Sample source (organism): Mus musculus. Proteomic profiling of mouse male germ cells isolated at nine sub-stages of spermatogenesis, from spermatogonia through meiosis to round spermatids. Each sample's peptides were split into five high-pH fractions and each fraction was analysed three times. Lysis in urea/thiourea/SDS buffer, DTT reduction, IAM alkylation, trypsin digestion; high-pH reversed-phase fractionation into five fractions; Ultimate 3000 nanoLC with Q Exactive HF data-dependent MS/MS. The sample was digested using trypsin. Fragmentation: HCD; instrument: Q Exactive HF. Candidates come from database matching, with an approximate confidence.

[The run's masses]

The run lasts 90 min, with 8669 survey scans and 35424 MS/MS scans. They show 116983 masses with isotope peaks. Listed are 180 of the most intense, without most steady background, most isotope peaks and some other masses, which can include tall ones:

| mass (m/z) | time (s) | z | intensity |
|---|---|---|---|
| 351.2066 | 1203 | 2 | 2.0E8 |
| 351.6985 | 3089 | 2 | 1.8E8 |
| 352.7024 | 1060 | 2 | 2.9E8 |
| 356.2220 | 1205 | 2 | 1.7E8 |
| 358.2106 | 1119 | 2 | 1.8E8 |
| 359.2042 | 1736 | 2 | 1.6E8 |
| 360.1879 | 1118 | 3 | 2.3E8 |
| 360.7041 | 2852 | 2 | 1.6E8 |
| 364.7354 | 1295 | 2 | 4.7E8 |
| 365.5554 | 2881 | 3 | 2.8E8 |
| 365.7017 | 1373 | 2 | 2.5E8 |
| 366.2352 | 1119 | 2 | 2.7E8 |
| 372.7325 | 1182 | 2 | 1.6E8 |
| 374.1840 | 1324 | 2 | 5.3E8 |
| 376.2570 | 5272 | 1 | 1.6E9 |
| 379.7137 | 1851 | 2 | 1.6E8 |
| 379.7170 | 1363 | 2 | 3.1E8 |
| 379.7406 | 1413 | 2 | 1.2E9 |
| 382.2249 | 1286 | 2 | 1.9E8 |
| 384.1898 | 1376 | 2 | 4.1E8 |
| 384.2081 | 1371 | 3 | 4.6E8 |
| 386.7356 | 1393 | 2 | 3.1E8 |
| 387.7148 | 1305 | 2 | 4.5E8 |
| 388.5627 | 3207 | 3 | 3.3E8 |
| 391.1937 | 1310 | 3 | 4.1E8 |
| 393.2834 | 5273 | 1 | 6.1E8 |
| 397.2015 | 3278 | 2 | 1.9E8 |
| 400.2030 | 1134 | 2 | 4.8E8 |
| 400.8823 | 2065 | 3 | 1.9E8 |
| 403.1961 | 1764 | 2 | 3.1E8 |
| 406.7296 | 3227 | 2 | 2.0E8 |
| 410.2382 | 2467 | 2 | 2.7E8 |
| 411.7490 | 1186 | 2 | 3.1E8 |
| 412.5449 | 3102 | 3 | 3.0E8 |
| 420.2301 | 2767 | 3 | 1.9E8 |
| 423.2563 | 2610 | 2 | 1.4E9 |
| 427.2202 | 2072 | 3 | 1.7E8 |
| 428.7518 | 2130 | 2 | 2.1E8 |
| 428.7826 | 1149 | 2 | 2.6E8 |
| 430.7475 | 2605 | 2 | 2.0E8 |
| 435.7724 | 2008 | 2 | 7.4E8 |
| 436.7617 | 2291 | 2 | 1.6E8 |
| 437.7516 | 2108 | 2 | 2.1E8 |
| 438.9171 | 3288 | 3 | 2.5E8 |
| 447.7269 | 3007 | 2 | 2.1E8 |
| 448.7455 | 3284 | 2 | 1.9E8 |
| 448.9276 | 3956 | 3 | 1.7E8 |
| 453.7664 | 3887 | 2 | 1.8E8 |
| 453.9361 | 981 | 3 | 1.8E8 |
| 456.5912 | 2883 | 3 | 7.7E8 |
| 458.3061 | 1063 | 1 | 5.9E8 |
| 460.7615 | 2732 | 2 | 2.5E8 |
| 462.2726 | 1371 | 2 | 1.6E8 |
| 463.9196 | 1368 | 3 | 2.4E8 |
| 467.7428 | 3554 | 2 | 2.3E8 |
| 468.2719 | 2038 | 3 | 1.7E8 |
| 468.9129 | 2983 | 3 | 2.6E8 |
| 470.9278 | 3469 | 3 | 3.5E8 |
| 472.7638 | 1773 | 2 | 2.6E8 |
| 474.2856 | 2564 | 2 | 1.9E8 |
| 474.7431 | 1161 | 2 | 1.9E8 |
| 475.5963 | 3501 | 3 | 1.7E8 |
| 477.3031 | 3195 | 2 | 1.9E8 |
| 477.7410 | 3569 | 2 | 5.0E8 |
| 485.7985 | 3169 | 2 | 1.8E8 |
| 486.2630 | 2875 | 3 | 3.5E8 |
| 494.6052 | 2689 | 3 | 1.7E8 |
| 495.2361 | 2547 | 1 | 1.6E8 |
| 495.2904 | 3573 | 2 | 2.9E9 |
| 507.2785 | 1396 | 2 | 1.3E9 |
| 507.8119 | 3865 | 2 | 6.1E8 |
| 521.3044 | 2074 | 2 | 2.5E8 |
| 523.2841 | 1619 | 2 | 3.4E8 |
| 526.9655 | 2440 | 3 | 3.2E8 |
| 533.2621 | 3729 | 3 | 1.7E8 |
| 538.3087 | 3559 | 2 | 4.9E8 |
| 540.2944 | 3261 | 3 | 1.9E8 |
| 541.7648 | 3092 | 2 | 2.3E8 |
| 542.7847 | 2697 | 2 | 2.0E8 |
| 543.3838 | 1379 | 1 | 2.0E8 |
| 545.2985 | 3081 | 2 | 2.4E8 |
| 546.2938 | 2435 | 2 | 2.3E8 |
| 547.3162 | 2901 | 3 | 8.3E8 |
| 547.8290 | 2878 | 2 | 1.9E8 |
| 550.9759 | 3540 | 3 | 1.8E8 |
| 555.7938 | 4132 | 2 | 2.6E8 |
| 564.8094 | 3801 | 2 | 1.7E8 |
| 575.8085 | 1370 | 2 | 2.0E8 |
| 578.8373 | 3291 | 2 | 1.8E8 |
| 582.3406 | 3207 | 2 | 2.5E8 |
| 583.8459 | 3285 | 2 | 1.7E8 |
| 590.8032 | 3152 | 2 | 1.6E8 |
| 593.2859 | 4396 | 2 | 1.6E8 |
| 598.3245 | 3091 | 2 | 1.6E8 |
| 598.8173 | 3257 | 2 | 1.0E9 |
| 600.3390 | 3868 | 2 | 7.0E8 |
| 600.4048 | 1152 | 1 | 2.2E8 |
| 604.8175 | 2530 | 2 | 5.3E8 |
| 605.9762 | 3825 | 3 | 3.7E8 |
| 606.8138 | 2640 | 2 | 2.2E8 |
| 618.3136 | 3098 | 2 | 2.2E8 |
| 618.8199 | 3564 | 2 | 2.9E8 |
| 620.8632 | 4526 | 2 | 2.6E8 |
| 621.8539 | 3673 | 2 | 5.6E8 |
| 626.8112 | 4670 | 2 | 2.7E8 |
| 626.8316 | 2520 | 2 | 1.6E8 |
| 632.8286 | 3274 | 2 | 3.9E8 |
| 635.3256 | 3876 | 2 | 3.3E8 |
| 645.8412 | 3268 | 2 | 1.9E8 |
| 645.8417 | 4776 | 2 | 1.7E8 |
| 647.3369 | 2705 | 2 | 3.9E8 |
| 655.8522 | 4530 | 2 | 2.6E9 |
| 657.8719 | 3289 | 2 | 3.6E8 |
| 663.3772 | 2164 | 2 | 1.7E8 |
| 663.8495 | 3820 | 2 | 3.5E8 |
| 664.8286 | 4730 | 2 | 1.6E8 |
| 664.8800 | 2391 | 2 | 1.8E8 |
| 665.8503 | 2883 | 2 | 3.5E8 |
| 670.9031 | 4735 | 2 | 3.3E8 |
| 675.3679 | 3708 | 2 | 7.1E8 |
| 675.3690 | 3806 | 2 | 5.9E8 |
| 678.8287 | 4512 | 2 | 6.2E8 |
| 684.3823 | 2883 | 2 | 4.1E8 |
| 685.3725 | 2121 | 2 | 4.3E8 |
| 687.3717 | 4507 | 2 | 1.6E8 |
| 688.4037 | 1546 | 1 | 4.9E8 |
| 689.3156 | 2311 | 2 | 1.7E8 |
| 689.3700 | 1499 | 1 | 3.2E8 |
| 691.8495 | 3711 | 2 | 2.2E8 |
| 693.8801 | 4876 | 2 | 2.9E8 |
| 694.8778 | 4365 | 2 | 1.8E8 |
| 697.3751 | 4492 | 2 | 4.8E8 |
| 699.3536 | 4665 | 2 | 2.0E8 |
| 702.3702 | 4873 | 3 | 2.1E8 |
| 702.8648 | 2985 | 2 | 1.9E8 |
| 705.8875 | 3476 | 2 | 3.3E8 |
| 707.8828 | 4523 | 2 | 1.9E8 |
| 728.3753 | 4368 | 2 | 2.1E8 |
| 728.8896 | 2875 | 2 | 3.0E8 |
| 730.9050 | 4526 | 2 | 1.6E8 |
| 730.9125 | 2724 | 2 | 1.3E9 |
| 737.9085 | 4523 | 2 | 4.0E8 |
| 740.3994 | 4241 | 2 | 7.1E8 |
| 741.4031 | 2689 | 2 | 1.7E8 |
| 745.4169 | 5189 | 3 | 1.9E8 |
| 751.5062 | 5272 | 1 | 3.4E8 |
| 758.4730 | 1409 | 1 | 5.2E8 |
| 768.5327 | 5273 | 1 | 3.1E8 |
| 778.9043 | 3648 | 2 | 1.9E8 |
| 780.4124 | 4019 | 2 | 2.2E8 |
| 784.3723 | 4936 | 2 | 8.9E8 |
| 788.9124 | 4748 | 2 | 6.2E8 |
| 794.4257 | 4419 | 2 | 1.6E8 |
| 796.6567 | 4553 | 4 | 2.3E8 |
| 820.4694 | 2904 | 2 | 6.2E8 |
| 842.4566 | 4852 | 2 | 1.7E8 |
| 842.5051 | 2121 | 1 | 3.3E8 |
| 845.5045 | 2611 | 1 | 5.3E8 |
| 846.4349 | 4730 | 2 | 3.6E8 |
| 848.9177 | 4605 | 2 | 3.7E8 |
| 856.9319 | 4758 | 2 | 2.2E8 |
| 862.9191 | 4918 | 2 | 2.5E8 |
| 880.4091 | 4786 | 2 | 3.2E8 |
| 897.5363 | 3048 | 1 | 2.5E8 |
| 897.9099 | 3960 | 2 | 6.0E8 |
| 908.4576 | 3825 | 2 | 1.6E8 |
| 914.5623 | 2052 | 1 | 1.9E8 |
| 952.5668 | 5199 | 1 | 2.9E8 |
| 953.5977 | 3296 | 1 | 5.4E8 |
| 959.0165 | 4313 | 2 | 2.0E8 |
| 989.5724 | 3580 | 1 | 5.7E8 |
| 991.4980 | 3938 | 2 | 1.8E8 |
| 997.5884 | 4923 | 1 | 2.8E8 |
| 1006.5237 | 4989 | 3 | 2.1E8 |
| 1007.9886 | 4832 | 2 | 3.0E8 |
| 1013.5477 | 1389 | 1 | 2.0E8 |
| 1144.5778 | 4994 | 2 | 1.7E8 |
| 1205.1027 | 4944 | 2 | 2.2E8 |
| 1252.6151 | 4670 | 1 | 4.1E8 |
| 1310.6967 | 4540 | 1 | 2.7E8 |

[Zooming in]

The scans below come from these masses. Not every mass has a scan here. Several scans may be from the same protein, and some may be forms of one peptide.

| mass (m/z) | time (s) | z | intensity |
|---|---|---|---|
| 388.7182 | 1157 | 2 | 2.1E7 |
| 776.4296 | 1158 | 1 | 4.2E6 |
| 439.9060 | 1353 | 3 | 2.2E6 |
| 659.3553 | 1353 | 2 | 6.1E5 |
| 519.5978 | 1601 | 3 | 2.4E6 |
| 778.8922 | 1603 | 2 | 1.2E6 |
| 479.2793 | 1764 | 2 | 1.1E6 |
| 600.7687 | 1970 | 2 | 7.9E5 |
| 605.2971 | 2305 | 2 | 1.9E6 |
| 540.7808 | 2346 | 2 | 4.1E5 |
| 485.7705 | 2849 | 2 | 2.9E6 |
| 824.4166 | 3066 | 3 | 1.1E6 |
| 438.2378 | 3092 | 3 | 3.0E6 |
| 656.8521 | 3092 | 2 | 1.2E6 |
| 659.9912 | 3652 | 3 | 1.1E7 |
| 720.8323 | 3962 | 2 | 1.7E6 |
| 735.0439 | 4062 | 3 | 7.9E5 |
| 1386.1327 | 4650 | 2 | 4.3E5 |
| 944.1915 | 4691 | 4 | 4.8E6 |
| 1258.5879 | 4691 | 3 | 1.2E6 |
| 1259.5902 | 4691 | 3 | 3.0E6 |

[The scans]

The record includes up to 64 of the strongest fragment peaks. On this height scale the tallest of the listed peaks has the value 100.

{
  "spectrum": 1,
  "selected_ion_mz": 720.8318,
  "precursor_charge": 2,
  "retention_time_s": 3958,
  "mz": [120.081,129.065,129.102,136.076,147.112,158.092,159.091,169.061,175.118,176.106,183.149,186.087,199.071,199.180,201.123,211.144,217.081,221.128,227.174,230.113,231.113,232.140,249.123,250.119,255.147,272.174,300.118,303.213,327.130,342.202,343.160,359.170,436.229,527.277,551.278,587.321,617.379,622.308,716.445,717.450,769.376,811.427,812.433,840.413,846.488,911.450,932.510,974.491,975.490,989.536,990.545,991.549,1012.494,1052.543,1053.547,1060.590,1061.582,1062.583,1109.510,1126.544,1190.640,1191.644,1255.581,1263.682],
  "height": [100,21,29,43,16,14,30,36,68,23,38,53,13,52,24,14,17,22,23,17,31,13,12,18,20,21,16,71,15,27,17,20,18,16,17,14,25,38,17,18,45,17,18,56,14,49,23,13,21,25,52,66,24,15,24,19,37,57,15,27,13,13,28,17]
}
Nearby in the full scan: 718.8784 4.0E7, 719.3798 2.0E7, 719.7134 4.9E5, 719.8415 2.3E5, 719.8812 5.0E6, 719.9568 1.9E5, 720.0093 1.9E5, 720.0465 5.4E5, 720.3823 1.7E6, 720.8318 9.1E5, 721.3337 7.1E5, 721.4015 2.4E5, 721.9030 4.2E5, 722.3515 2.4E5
Candidate sequences:
1) GQENTAAFWFNR: 99%
Source protein: Mitogen-activated protein kinase kinase kinase 4 (Map3k4, O08648)
Interpreted peaks: 120.081 [F immonium], 175.118 [y1], 840.413 [y6], 186.087 [b2], 911.450 [y7], 769.376 [y5], 622.308 [y4], 169.061 [b2-NH3], 159.091 [W immonium], 1255.581 [y10], 1126.544 [y9], 1012.494 [y8], 436.229 [y3], 1109.510 [y9-NH3], 158.092 [a2]

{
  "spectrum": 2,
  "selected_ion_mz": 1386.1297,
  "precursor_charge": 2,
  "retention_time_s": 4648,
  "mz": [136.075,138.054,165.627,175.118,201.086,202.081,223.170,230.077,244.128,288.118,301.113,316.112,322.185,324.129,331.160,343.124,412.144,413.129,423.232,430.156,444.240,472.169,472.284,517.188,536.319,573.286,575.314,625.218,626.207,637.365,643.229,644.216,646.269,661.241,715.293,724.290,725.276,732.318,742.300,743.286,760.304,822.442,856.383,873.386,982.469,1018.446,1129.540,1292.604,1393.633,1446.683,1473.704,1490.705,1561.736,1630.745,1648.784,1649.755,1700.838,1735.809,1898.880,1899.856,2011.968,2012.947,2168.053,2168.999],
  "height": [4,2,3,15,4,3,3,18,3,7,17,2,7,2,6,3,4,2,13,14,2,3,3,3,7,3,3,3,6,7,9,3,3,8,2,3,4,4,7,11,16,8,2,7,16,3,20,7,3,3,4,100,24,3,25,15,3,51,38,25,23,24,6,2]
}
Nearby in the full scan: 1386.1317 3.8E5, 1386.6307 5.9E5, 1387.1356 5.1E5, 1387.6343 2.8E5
Candidate sequences:
1) NDAESSGVLYSSAPTYFC[Carbamidomethyl]GQTLTFR: 99%
Source protein: Cytokine receptor-like factor 3 (Crlf3, Q9Z2L7)
Interpreted peaks: 1490.705 [y12], 1735.809 [y15], 1898.880 [y16], 1648.784 [y14], 1561.736 [y13], 2011.968 [y17], 1129.540 [y9], 230.077 [b2], 301.113 [b3], 982.469 [y8], 760.304 [b8], 175.118 [y1], 430.156 [b4], 423.232 [y3], 743.286 [b8-NH3], 643.229 [b7-H2O], 822.442 [y7], 661.241 [b7], 637.365 [y5], 536.319 [y4], 1292.604 [y10], 322.185 [y2], 873.386 [b9], 742.300 [b8-H2O], 288.118 [AES internal], 2168.053 [y19], 331.160 [SSGV internal], 201.086 [AE internal], 732.318 [a8], 136.075 [Y immonium], 412.144 [b4-H2O], 1473.704 [y12-NH3], 517.188 [b5], 202.081 [a2], 1630.745 [y14-H2O], 1018.446 [b10-H2O], 1393.633 [y11], 244.128 [SGV internal], 644.216 [b7-NH3], 316.112 [DAE internal], 413.129 [b4-NH3]

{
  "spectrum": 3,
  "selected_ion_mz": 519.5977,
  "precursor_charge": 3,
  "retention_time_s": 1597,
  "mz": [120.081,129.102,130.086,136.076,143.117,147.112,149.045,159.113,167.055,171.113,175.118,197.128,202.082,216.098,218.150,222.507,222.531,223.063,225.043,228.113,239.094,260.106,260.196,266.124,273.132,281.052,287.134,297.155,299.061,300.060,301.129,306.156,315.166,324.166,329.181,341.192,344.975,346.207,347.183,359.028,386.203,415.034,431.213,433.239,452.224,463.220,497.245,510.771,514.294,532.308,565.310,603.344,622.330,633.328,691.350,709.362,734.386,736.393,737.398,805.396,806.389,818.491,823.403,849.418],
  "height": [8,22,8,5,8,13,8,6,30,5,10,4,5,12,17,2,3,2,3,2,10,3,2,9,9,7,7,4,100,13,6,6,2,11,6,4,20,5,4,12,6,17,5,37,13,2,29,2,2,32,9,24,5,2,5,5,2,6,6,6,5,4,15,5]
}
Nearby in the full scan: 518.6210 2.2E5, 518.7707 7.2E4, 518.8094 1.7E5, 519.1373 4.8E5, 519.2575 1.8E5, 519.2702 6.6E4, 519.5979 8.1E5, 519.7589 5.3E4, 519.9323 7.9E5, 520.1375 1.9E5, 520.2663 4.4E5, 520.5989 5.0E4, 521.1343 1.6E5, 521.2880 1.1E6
Candidate sequences:
1) SVHQLGSNMAVSQAK: 99%
Source protein: Zinc finger ZZ-type and EF-hand domain-containing protein 1 (Zzef1, Q5SSH7)
Interpreted peaks: 433.239 [y4], 532.308 [y5], 603.344 [y6], 129.102 [y1-H2O], 218.150 [y2], 823.403 [b8], 147.112 [y1], 452.224 [b4], 324.166 [b3], 565.310 [b5], 130.086 [y1-NH3], 287.134 [SQA internal], 805.396 [b8-H2O], 306.156 [b3-H2O], 329.181 [y3-NH3], 386.203 [QLGS internal], 159.113 [a2], 622.330 [b6], 709.362 [b7], 691.350 [b7-H2O], 346.207 [y3], 297.155 [VSQ-H2O internal], 315.166 [VSQ internal], 734.386 [y7], 514.294 [y5-H2O]

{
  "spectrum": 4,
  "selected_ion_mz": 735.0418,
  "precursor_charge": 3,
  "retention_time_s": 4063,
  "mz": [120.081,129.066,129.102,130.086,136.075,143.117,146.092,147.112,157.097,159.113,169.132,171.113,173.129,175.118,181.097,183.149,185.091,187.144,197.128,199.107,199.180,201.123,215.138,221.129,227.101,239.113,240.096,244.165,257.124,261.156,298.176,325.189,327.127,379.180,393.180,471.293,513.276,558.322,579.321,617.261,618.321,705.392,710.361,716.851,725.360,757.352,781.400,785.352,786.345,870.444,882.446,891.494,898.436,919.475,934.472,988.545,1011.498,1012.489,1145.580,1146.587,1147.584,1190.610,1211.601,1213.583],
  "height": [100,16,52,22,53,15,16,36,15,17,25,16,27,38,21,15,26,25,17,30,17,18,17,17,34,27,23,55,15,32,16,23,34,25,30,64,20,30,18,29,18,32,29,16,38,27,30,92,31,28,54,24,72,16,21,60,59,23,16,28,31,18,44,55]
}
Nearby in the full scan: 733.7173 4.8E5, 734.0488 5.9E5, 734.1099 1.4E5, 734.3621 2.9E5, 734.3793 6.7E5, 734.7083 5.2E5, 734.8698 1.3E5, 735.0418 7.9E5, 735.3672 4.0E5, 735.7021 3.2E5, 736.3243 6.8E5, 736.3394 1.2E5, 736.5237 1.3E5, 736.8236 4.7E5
Candidate sequences:
1) SGSDRNPAILSDPSVFSPLNK isolated at M+2: 99%
Source protein: Histone-lysine N-methyltransferase 2A (Kmt2a, P55200)
Interpreted peaks: 120.081 [F immonium], 785.352 [b8], 898.436 [b9], 471.293 [y4], 988.545 [y9], 1213.583 [b12], 129.102 [y1-H2O], 147.112 [y1], 705.392 [y6], 261.156 [y2], 558.322 [y5], 393.180 [b8(2+)], 617.261 [b6], 870.444 [a9], 891.494 [y8], 325.189 [PLN internal], 130.086 [y1-NH3], 1190.610 [y11], 298.176 [SPL internal]

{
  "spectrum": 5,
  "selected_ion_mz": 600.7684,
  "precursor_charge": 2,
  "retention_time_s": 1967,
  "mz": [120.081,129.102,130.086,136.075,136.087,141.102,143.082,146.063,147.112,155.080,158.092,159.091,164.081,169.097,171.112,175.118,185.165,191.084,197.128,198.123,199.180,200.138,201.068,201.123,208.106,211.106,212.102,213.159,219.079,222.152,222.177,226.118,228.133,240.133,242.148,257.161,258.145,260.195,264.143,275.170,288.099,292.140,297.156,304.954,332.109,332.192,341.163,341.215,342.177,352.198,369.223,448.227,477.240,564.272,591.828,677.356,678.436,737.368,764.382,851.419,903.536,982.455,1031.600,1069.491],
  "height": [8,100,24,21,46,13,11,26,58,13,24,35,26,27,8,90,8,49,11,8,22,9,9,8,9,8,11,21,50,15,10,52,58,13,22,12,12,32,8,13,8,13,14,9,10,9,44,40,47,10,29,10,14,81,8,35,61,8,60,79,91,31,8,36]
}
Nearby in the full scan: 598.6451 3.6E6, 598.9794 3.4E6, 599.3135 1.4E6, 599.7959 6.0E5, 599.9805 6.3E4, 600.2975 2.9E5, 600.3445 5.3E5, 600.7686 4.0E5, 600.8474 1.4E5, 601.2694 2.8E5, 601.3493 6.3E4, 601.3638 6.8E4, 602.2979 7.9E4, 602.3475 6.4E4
Candidate sequences:
1) MSMSSISSGSAR: 99%
Source protein: Serine/threonine-protein kinase 32C (Stk32c, Q8QZV4)
Interpreted peaks: 175.118 [y1], 564.272 [y6], 851.419 [y9], 764.382 [y8], 219.079 [b2], 191.084 [a2], 1069.491 [y11], 677.356 [y7], 982.455 [y10], 158.092 [y1-NH3], 477.240 [y5], 332.109 [b3-H2O], 201.068 [b2-H2O]
Apparently also in the isolation window: APQPQPIVPPR, charge 2, m/z 600.35; its peaks: 169.097 [b2], 297.156 [b3], 369.223 [y3], 903.536 [y8], 1031.600 [y9]

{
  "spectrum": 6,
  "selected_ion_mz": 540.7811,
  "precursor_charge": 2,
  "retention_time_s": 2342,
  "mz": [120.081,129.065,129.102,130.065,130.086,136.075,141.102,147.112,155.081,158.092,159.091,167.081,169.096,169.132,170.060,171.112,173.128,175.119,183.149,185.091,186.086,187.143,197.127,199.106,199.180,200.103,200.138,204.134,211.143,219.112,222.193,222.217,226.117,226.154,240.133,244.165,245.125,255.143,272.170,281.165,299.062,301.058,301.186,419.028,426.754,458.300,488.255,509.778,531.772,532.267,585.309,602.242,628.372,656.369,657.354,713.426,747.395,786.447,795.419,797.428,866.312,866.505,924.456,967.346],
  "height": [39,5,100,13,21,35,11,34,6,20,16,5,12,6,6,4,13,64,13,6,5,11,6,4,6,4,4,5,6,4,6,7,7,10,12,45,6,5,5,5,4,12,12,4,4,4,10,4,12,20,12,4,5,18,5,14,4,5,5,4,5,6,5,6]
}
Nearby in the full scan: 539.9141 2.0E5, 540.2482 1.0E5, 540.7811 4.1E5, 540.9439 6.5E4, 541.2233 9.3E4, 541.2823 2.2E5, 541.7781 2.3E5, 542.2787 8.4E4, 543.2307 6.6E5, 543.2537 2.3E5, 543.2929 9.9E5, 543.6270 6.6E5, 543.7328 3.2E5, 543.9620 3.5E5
Candidate sequences:
1) RELWAYSR: 98%
Source protein: Methionine synthase (Mtr, A6H5Y3)
Interpreted peaks: 175.119 [y1], 136.075 [Y immonium], 158.092 [y1-NH3], 532.267 [prec-NH3(2+)], 159.091 [W immonium], 585.309 [b4], 531.772 [prec-H2O(2+)], 245.125 [y2-NH3], 924.456 [y7], 795.419 [y6]

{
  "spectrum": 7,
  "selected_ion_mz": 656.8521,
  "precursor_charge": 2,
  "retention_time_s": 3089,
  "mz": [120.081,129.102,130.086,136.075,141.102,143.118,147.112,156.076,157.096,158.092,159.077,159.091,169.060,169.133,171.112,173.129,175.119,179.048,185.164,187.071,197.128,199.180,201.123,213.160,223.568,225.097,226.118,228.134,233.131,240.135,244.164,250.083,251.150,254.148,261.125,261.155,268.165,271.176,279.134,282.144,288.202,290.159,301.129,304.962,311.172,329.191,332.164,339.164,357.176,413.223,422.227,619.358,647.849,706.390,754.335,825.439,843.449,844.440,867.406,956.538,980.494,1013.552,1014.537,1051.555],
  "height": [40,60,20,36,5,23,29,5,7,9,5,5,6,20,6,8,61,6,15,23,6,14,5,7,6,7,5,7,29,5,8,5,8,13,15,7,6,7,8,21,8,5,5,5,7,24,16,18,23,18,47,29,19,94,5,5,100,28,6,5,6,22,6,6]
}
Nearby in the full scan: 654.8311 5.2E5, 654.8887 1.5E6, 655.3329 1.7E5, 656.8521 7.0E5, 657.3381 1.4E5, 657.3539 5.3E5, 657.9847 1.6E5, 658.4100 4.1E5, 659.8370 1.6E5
Candidate sequences:
1) EGLGIHSSMILR: 99%
Source protein: Zinc finger ZZ-type and EF-hand domain-containing protein 1 (Zzef1, Q5SSH7)
Interpreted peaks: 843.449 [y7], 706.390 [y6], 175.119 [y1], 422.227 [y7(2+)], 619.358 [y5], 143.118 [GL-CO internal], 187.071 [b2], 357.176 [b4], 1013.552 [y9], 282.144 [b3-H2O], 647.849 [prec-H2O(2+)], 339.164 [b4-H2O], 413.223 [y7-H2O(2+)], 332.164 [SMI internal], 158.092 [y1-NH3], 288.202 [y2], 251.150 [IH internal], 228.134 [GLG internal], 225.097 [HS internal], 271.176 [y2-NH3], 171.112 [GL internal], 169.060 [b2-H2O], 956.538 [y8], 825.439 [y7-H2O], 159.077 [a2]

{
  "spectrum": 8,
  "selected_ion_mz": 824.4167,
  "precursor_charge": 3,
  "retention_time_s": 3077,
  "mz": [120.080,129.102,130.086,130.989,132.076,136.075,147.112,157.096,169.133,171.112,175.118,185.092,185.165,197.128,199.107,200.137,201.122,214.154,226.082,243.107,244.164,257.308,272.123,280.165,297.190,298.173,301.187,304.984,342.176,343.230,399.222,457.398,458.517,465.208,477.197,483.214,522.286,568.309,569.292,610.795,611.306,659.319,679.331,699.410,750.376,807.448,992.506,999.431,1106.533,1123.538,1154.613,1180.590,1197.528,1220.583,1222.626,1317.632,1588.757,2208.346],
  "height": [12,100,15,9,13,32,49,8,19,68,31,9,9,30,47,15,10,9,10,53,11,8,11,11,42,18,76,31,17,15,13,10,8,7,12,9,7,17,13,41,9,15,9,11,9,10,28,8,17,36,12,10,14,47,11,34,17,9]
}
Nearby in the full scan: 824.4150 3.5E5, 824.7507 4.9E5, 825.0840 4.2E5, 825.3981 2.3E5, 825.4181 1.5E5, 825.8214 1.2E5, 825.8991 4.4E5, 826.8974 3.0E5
Candidate sequences:
1) TPVTSTPAKPSSPPPEFSFNTPGK: 90%
Source protein: Zinc transporter 6 (Slc30a6, Q8BJM5)
Interpreted peaks: 129.102 [y1-H2O], 301.187 [y3], 171.112 [a2], 147.112 [y1], 1220.583 [y11], 199.107 [b2], 297.190 [PAK internal], 610.795 [y11(2+)], 1123.538 [y10], 1317.632 [y12], 197.128 [PV internal], 169.133 [PV-CO internal], 298.173 [b3], 568.309 [PAKPSS internal], 1106.533 [y10-NH3], 1588.757 [y15], 659.319 [y12(2+)], 200.137 [AK internal], 130.086 [y1-NH3], 569.292 [b6-H2O], 399.222 [b4], 120.080 [F immonium], 1154.613 [b12], 280.165 [b3-H2O], 272.123 [PSS internal], 201.122 [VT internal], 750.376 [y7], 185.092 [PS internal], 157.096 [PS-CO internal]

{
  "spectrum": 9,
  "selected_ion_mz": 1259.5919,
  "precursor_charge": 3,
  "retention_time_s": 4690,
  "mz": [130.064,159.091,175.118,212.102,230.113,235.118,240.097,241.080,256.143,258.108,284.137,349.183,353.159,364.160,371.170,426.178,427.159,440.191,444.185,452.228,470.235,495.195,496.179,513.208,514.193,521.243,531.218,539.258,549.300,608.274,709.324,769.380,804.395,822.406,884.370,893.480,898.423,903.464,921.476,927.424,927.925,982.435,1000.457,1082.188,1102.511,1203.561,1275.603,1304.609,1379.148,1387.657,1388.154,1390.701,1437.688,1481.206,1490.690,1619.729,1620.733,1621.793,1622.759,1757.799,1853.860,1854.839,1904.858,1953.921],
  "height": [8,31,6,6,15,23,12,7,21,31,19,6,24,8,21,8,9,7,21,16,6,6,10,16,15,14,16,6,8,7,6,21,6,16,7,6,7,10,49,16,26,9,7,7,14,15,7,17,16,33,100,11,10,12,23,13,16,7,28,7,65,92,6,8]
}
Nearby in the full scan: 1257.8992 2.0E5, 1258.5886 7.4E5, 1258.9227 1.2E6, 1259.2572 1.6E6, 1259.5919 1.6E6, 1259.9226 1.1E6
Candidate sequences:
1) QEWSPWSVPQ[Deamidated]TGHSTLVPHEWTTGFEGYSLSSR isolated at M+2: 80%
2) QEWSPWSVPQTGHSTLVPHEWTTGFEGYSLSSR isolated at M+3: 10%
The extra dalton could be deamidation or an isotope peak.
Source protein: Cytokine receptor-like factor 3 (Crlf3, Q9Z2L7)
Interpreted peaks, taking the likeliest candidate: 1388.154 [y25(2+)], 1853.860 [y16], 258.108 [b2], 159.091 [W immonium], 1622.759 [y29(2+)], 927.925 [y16(2+) iso1], 353.159 [WSP-H2O internal], 1490.690 [y13], 235.118 [PH internal], 769.380 [y7], 256.143 [PW-CO internal], 371.170 [WSP internal], 444.185 [b3], 284.137 [PW internal], 1304.609 [y12], 531.218 [b4], 927.424 [y16(2+)], 1379.148 [y25-H2O(2+)], 513.208 [b4-H2O], 1620.733 [y14 iso1], 514.193 [b4-NH3], 1203.561 [y11], 230.113 [a2], 1102.511 [y10], 1619.729 [y14], 1481.206 [y27(2+)], 240.097 [b2-H2O], 1437.688 [y26(2+)], 427.159 [b3-NH3], 982.435 [b8-H2O], 364.160 [PHE internal], 426.178 [b3-H2O], 549.300 [y5], 898.423 [y8], 241.080 [b2-NH3], 1000.457 [b8], 349.183 [y3], 175.118 [y1], 470.235 [PWSV internal], 1904.858 [b17-NH3]

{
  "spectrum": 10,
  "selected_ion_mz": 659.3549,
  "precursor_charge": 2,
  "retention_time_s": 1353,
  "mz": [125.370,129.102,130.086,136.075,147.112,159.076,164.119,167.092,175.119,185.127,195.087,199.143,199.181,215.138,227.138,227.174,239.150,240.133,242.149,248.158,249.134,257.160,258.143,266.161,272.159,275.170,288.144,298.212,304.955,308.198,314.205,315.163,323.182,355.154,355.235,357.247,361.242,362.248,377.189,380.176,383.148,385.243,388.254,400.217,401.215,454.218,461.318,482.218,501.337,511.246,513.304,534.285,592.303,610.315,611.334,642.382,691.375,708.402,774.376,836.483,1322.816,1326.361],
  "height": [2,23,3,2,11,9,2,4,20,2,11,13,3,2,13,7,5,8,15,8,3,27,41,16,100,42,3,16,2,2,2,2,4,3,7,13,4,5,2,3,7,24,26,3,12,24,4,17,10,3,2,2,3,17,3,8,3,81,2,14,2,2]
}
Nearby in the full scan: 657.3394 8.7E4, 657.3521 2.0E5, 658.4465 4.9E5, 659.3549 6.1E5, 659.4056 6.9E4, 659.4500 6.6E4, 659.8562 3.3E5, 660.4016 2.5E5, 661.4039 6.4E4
Candidate sequences:
1) VGMGHKPPIPER: 90%
Source protein: Mitogen-activated protein kinase kinase kinase 4 (Map3k4, O08648)
Interpreted peaks: 708.402 [y6], 129.102 [a2], 175.119 [y1], 610.315 [b6], 482.218 [b5], 401.215 [y3], 383.148 [GMGH internal], 323.182 [GHK internal], 691.375 [y6-NH3], 592.303 [b6-H2O], 308.198 [PPI internal]

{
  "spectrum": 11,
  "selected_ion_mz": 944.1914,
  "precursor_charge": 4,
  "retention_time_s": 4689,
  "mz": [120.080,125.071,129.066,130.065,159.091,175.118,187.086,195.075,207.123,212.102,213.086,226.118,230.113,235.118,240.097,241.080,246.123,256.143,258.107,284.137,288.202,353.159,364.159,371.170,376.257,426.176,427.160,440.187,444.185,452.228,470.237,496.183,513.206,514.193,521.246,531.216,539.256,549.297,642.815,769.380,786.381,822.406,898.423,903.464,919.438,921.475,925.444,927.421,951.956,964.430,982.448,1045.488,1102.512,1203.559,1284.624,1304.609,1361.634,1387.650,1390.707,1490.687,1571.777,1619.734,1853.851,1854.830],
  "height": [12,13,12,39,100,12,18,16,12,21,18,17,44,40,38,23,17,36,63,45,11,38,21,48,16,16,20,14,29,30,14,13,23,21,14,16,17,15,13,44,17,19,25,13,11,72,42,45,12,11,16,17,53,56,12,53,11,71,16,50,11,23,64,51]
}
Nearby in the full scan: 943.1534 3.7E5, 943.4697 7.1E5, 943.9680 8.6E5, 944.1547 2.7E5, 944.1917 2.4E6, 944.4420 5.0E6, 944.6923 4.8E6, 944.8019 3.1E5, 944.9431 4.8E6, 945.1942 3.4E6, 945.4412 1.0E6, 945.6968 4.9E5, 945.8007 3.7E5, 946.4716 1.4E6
Candidate sequences:
1) QEWSPWSVPQTGHSTLVPHEWTTGFEGYSLSSR: 90%
Source protein: Cytokine receptor-like factor 3 (Crlf3, Q9Z2L7)
Interpreted peaks: 159.091 [W immonium], 1387.650 [y25(2+)], 1853.851 [y16], 258.107 [b2], 1203.559 [y11], 1304.609 [y12], 1102.512 [y10], 1490.687 [y13], 371.170 [WSP internal], 927.421 [y16(2+)], 284.137 [PW internal], 230.113 [a2], 769.380 [y7], 925.444 [y25(3+)], 235.118 [PH internal], 353.159 [WSP-H2O internal], 240.097 [b2-H2O], 256.143 [PW-CO internal], 444.185 [b3], 898.423 [y8], 241.080 [b2-NH3], 1619.734 [y14], 513.206 [b4-H2O], 364.159 [PHE internal], 514.193 [b4-NH3], 427.160 [b3-NH3], 1045.488 [y9], 226.118 [PQ internal], 531.216 [b4], 426.176 [b3-H2O], 549.297 [y5], 470.237 [PWSV internal], 521.246 [PQTGH internal], 175.118 [y1], 951.956 [b17-H2O(2+)], 207.123 [PH-CO internal], 120.080 [F immonium]

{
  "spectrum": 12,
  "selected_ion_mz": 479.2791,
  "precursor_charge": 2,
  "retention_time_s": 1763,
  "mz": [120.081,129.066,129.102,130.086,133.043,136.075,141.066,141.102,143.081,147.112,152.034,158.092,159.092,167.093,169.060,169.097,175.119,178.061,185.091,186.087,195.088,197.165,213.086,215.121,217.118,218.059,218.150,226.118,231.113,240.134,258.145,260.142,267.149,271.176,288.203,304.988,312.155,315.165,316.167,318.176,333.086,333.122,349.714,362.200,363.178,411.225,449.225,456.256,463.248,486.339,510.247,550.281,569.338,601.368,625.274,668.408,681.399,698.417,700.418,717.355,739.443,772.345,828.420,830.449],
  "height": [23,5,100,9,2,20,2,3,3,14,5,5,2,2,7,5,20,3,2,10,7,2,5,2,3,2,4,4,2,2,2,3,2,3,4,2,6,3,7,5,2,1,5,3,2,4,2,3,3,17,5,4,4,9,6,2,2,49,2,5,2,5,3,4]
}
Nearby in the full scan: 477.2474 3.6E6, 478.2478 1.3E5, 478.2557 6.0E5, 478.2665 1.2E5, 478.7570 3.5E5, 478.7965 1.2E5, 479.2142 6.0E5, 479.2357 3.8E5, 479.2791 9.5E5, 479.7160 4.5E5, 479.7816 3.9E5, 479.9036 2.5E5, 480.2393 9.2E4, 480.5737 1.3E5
Candidate sequences:
1) MKPDVVLR: 99%
Source protein: Zinc finger ZZ-type and EF-hand domain-containing protein 1 (Zzef1, Q5SSH7)
Interpreted peaks: 698.417 [y6], 175.119 [y1], 486.339 [y4], 601.368 [y5], 312.155 [PDV internal], 158.092 [y1-NH3], 349.714 [y6(2+)], 411.225 [PDVV internal], 288.203 [y2], 260.142 [b2], 271.176 [y2-NH3], 681.399 [y6-NH3]
Apparently also in the isolation window: RALDLVAAK, charge 2, m/z 478.80; its peaks: 147.112 [y1], 218.150 [y2], 456.256 [b4], 569.338 [b5], 668.408 [b6], 739.443 [b7]

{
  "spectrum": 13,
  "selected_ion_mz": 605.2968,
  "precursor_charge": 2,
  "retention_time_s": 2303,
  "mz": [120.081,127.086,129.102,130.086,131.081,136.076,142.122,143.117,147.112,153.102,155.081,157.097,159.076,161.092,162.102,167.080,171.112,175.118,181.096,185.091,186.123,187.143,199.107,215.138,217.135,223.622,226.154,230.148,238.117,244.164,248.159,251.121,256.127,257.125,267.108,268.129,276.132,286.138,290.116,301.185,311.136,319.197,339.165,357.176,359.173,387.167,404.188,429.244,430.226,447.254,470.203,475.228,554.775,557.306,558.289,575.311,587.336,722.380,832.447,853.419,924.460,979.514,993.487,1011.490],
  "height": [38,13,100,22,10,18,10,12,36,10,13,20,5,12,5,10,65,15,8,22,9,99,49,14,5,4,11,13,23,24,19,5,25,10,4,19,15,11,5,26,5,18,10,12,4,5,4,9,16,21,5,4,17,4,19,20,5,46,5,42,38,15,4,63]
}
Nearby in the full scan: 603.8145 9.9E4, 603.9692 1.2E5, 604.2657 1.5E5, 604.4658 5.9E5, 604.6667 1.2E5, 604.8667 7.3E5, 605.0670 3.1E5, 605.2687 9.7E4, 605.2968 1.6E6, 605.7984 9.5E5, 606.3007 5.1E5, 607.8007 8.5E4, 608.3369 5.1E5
Candidate sequences:
1) TPSAMFQQATK: 99%
Source protein: Histone-lysine N-methyltransferase 2A (Kmt2a, P55200)
Interpreted peaks: 129.102 [y1-H2O], 171.112 [a2], 1011.490 [y9], 199.107 [b2], 722.380 [y6], 853.419 [y7], 924.460 [y8], 120.081 [F immonium], 147.112 [y1], 301.185 [y3-H2O], 256.127 [PSA internal], 238.117 [PSA-H2O internal], 130.086 [y1-NH3], 185.091 [PS internal], 447.254 [y4], 575.311 [y5], 157.097 [PS-CO internal], 248.159 [y2], 558.289 [y5-NH3], 268.129 [b3-H2O], 319.197 [y3], 554.775 [y10(2+)], 430.226 [y4-NH3], 276.132 [FQ internal], 230.148 [y2-H2O], 357.176 [b4], 286.138 [b3], 167.080 [PS-H2O internal], 257.125 [QQ internal], 339.165 [b4-H2O], 131.081 [SA-CO internal], 429.244 [y4-H2O], 181.096 [b2-H2O], 159.076 [SA internal], 470.203 [b5-H2O], 387.167 [PSAM internal], 290.116 [SAM internal], 993.487 [y9-H2O], 404.188 [FQQ internal], 475.228 [FQQA internal], 557.306 [y5-H2O]

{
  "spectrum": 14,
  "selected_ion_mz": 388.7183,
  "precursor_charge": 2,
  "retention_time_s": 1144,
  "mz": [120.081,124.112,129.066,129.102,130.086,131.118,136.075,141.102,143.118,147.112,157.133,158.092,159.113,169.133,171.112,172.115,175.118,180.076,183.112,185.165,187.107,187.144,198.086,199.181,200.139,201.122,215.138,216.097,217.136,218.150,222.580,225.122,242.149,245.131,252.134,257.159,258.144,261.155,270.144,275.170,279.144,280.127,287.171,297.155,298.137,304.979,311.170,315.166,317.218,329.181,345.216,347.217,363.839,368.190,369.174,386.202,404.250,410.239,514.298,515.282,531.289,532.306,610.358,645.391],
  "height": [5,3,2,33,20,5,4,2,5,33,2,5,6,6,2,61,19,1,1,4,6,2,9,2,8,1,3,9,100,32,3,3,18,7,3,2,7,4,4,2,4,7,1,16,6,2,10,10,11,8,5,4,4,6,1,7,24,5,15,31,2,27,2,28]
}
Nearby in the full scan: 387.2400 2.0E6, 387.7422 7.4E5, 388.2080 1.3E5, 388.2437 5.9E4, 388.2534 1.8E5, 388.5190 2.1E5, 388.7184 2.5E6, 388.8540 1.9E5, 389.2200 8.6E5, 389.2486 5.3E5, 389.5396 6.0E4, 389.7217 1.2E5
Candidate sequences:
1) MLQSVAK: 99%
Source protein: Inhibitor of Bruton tyrosine kinase (Ibtk, Q6ZPR6)
Interpreted peaks: 217.136 [a2], 129.102 [y1-H2O], 147.112 [y1], 218.150 [y2], 515.282 [y5-NH3], 645.391 [y6], 532.306 [y5], 404.250 [y4], 130.086 [y1-NH3], 242.149 [LQ internal], 297.155 [QSV-H2O internal], 514.298 [y5-H2O], 317.218 [y3], 315.166 [QSV internal], 311.170 [LQS-H2O internal], 216.097 [QS internal], 198.086 [QS-H2O internal], 329.181 [LQS internal], 200.139 [y2-H2O], 245.131 [b2], 258.144 [y5-NH3(2+)], 386.202 [QSVA internal], 187.107 [SV internal], 159.113 [SV-CO internal], 143.118 [VA-CO internal], 171.112 [VA internal], 201.122 [y2-NH3]

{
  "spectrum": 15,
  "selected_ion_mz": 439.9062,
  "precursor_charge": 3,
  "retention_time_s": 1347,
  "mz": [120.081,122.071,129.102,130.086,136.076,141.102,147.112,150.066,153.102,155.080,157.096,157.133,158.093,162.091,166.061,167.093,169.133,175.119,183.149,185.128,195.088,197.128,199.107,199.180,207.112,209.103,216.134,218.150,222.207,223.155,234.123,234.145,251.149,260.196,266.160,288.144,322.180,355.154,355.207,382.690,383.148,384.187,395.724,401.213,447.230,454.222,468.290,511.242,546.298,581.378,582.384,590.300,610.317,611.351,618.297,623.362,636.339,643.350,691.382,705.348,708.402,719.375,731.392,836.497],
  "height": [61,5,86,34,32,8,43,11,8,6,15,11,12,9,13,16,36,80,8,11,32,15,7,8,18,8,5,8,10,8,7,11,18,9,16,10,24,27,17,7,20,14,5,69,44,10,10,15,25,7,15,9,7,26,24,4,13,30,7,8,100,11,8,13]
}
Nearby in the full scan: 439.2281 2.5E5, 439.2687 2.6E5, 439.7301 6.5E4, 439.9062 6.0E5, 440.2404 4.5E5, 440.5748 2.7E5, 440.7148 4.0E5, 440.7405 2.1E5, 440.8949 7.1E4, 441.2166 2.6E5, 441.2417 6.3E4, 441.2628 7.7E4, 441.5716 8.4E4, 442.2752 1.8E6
The same neutral mass as scan 10, in a different charge state and at about the same time. Shared peaks include that scan's b6, y1, y3 and y6.
Candidate sequences:
1) VGMGHKPPIPER: 99%
Source protein: Mitogen-activated protein kinase kinase kinase 4 (Map3k4, O08648)
Interpreted peaks: 708.402 [y6], 129.102 [a2], 175.119 [y1], 401.213 [y3], 611.351 [y5], 383.148 [GMGH internal], 157.096 [b2], 384.187 [y3-NH3], 836.497 [y7], 158.093 [y1-NH3], 454.222 [MGHK internal], 610.317 [b6], 691.382 [y6-NH3]

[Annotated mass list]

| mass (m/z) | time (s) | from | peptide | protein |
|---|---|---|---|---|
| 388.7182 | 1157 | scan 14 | MLQSVAK | Ibtk |
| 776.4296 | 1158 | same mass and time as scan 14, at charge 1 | MLQSVAK | Ibtk |
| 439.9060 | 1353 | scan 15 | VGMGHKPPIPER | Map3k4 |
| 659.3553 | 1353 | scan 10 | VGMGHKPPIPER | Map3k4 |
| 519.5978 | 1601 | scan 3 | SVHQLGSNMAVSQAK | Zzef1 |
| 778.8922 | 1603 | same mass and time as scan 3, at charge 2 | SVHQLGSNMAVSQAK | Zzef1 |
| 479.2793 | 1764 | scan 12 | MKPDVVLR | Zzef1 |
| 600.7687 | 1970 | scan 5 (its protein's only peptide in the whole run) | MSMSSISSGSAR | Stk32c (rests on one peptide) |
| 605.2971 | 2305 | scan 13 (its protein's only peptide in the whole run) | TPSAMFQQATK | Kmt2a (rests on one peptide) |
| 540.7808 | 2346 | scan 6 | RELWAYSR | Mtr |
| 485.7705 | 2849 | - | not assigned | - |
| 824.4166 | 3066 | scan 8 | TPVTSTPAKPSSPPPEFSFNTPGK | Slc30a6 |
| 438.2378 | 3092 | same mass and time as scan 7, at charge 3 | EGLGIHSSMILR | Zzef1 |
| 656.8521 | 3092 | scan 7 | EGLGIHSSMILR | Zzef1 |
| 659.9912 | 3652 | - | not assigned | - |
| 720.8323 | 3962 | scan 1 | GQENTAAFWFNR | Map3k4 |
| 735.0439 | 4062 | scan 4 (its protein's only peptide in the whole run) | SGSDRNPAILSDPSVFSPLNK isolated at M+2 | Kmt2a (rests on one peptide) |
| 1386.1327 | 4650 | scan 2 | NDAESSGVLYSSAPTYFC[Carbamidomethyl]GQTLTFR | Crlf3 |
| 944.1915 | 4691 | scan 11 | QEWSPWSVPQTGHSTLVPHEWTTGFEGYSLSSR | Crlf3 |
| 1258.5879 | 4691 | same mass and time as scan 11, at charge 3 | QEWSPWSVPQTGHSTLVPHEWTTGFEGYSLSSR | Crlf3 |
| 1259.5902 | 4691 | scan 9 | QEWSPWSVPQ[Deamidated]TGHSTLVPHEWTTGFEGYSLSSR isolated at M+2 (uncertain) | Crlf3 |

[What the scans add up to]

- Scans 1, 10 and 15: 2 peptides of Mitogen-activated protein kinase kinase kinase 4 (Map3k4, O08648). These scans cover residues 241-252 and 1547-1558 of its 1597 residues.
- Scans 2, 9 and 11: 2 peptides of Cytokine receptor-like factor 3 (Crlf3, Q9Z2L7). These scans cover residues 257-289 and 296-320 of its 442 residues.
- Scans 3, 7 and 12: 3 peptides of Zinc finger ZZ-type and EF-hand domain-containing protein 1 (Zzef1, Q5SSH7). These scans cover residues 177-188, 292-299 and 1226-1240 of its 2924 residues.
- Scans 4 and 13: 2 peptides of Histone-lysine N-methyltransferase 2A (Kmt2a, P55200). These scans cover residues 179-199 and 257-267 of its 3966 residues.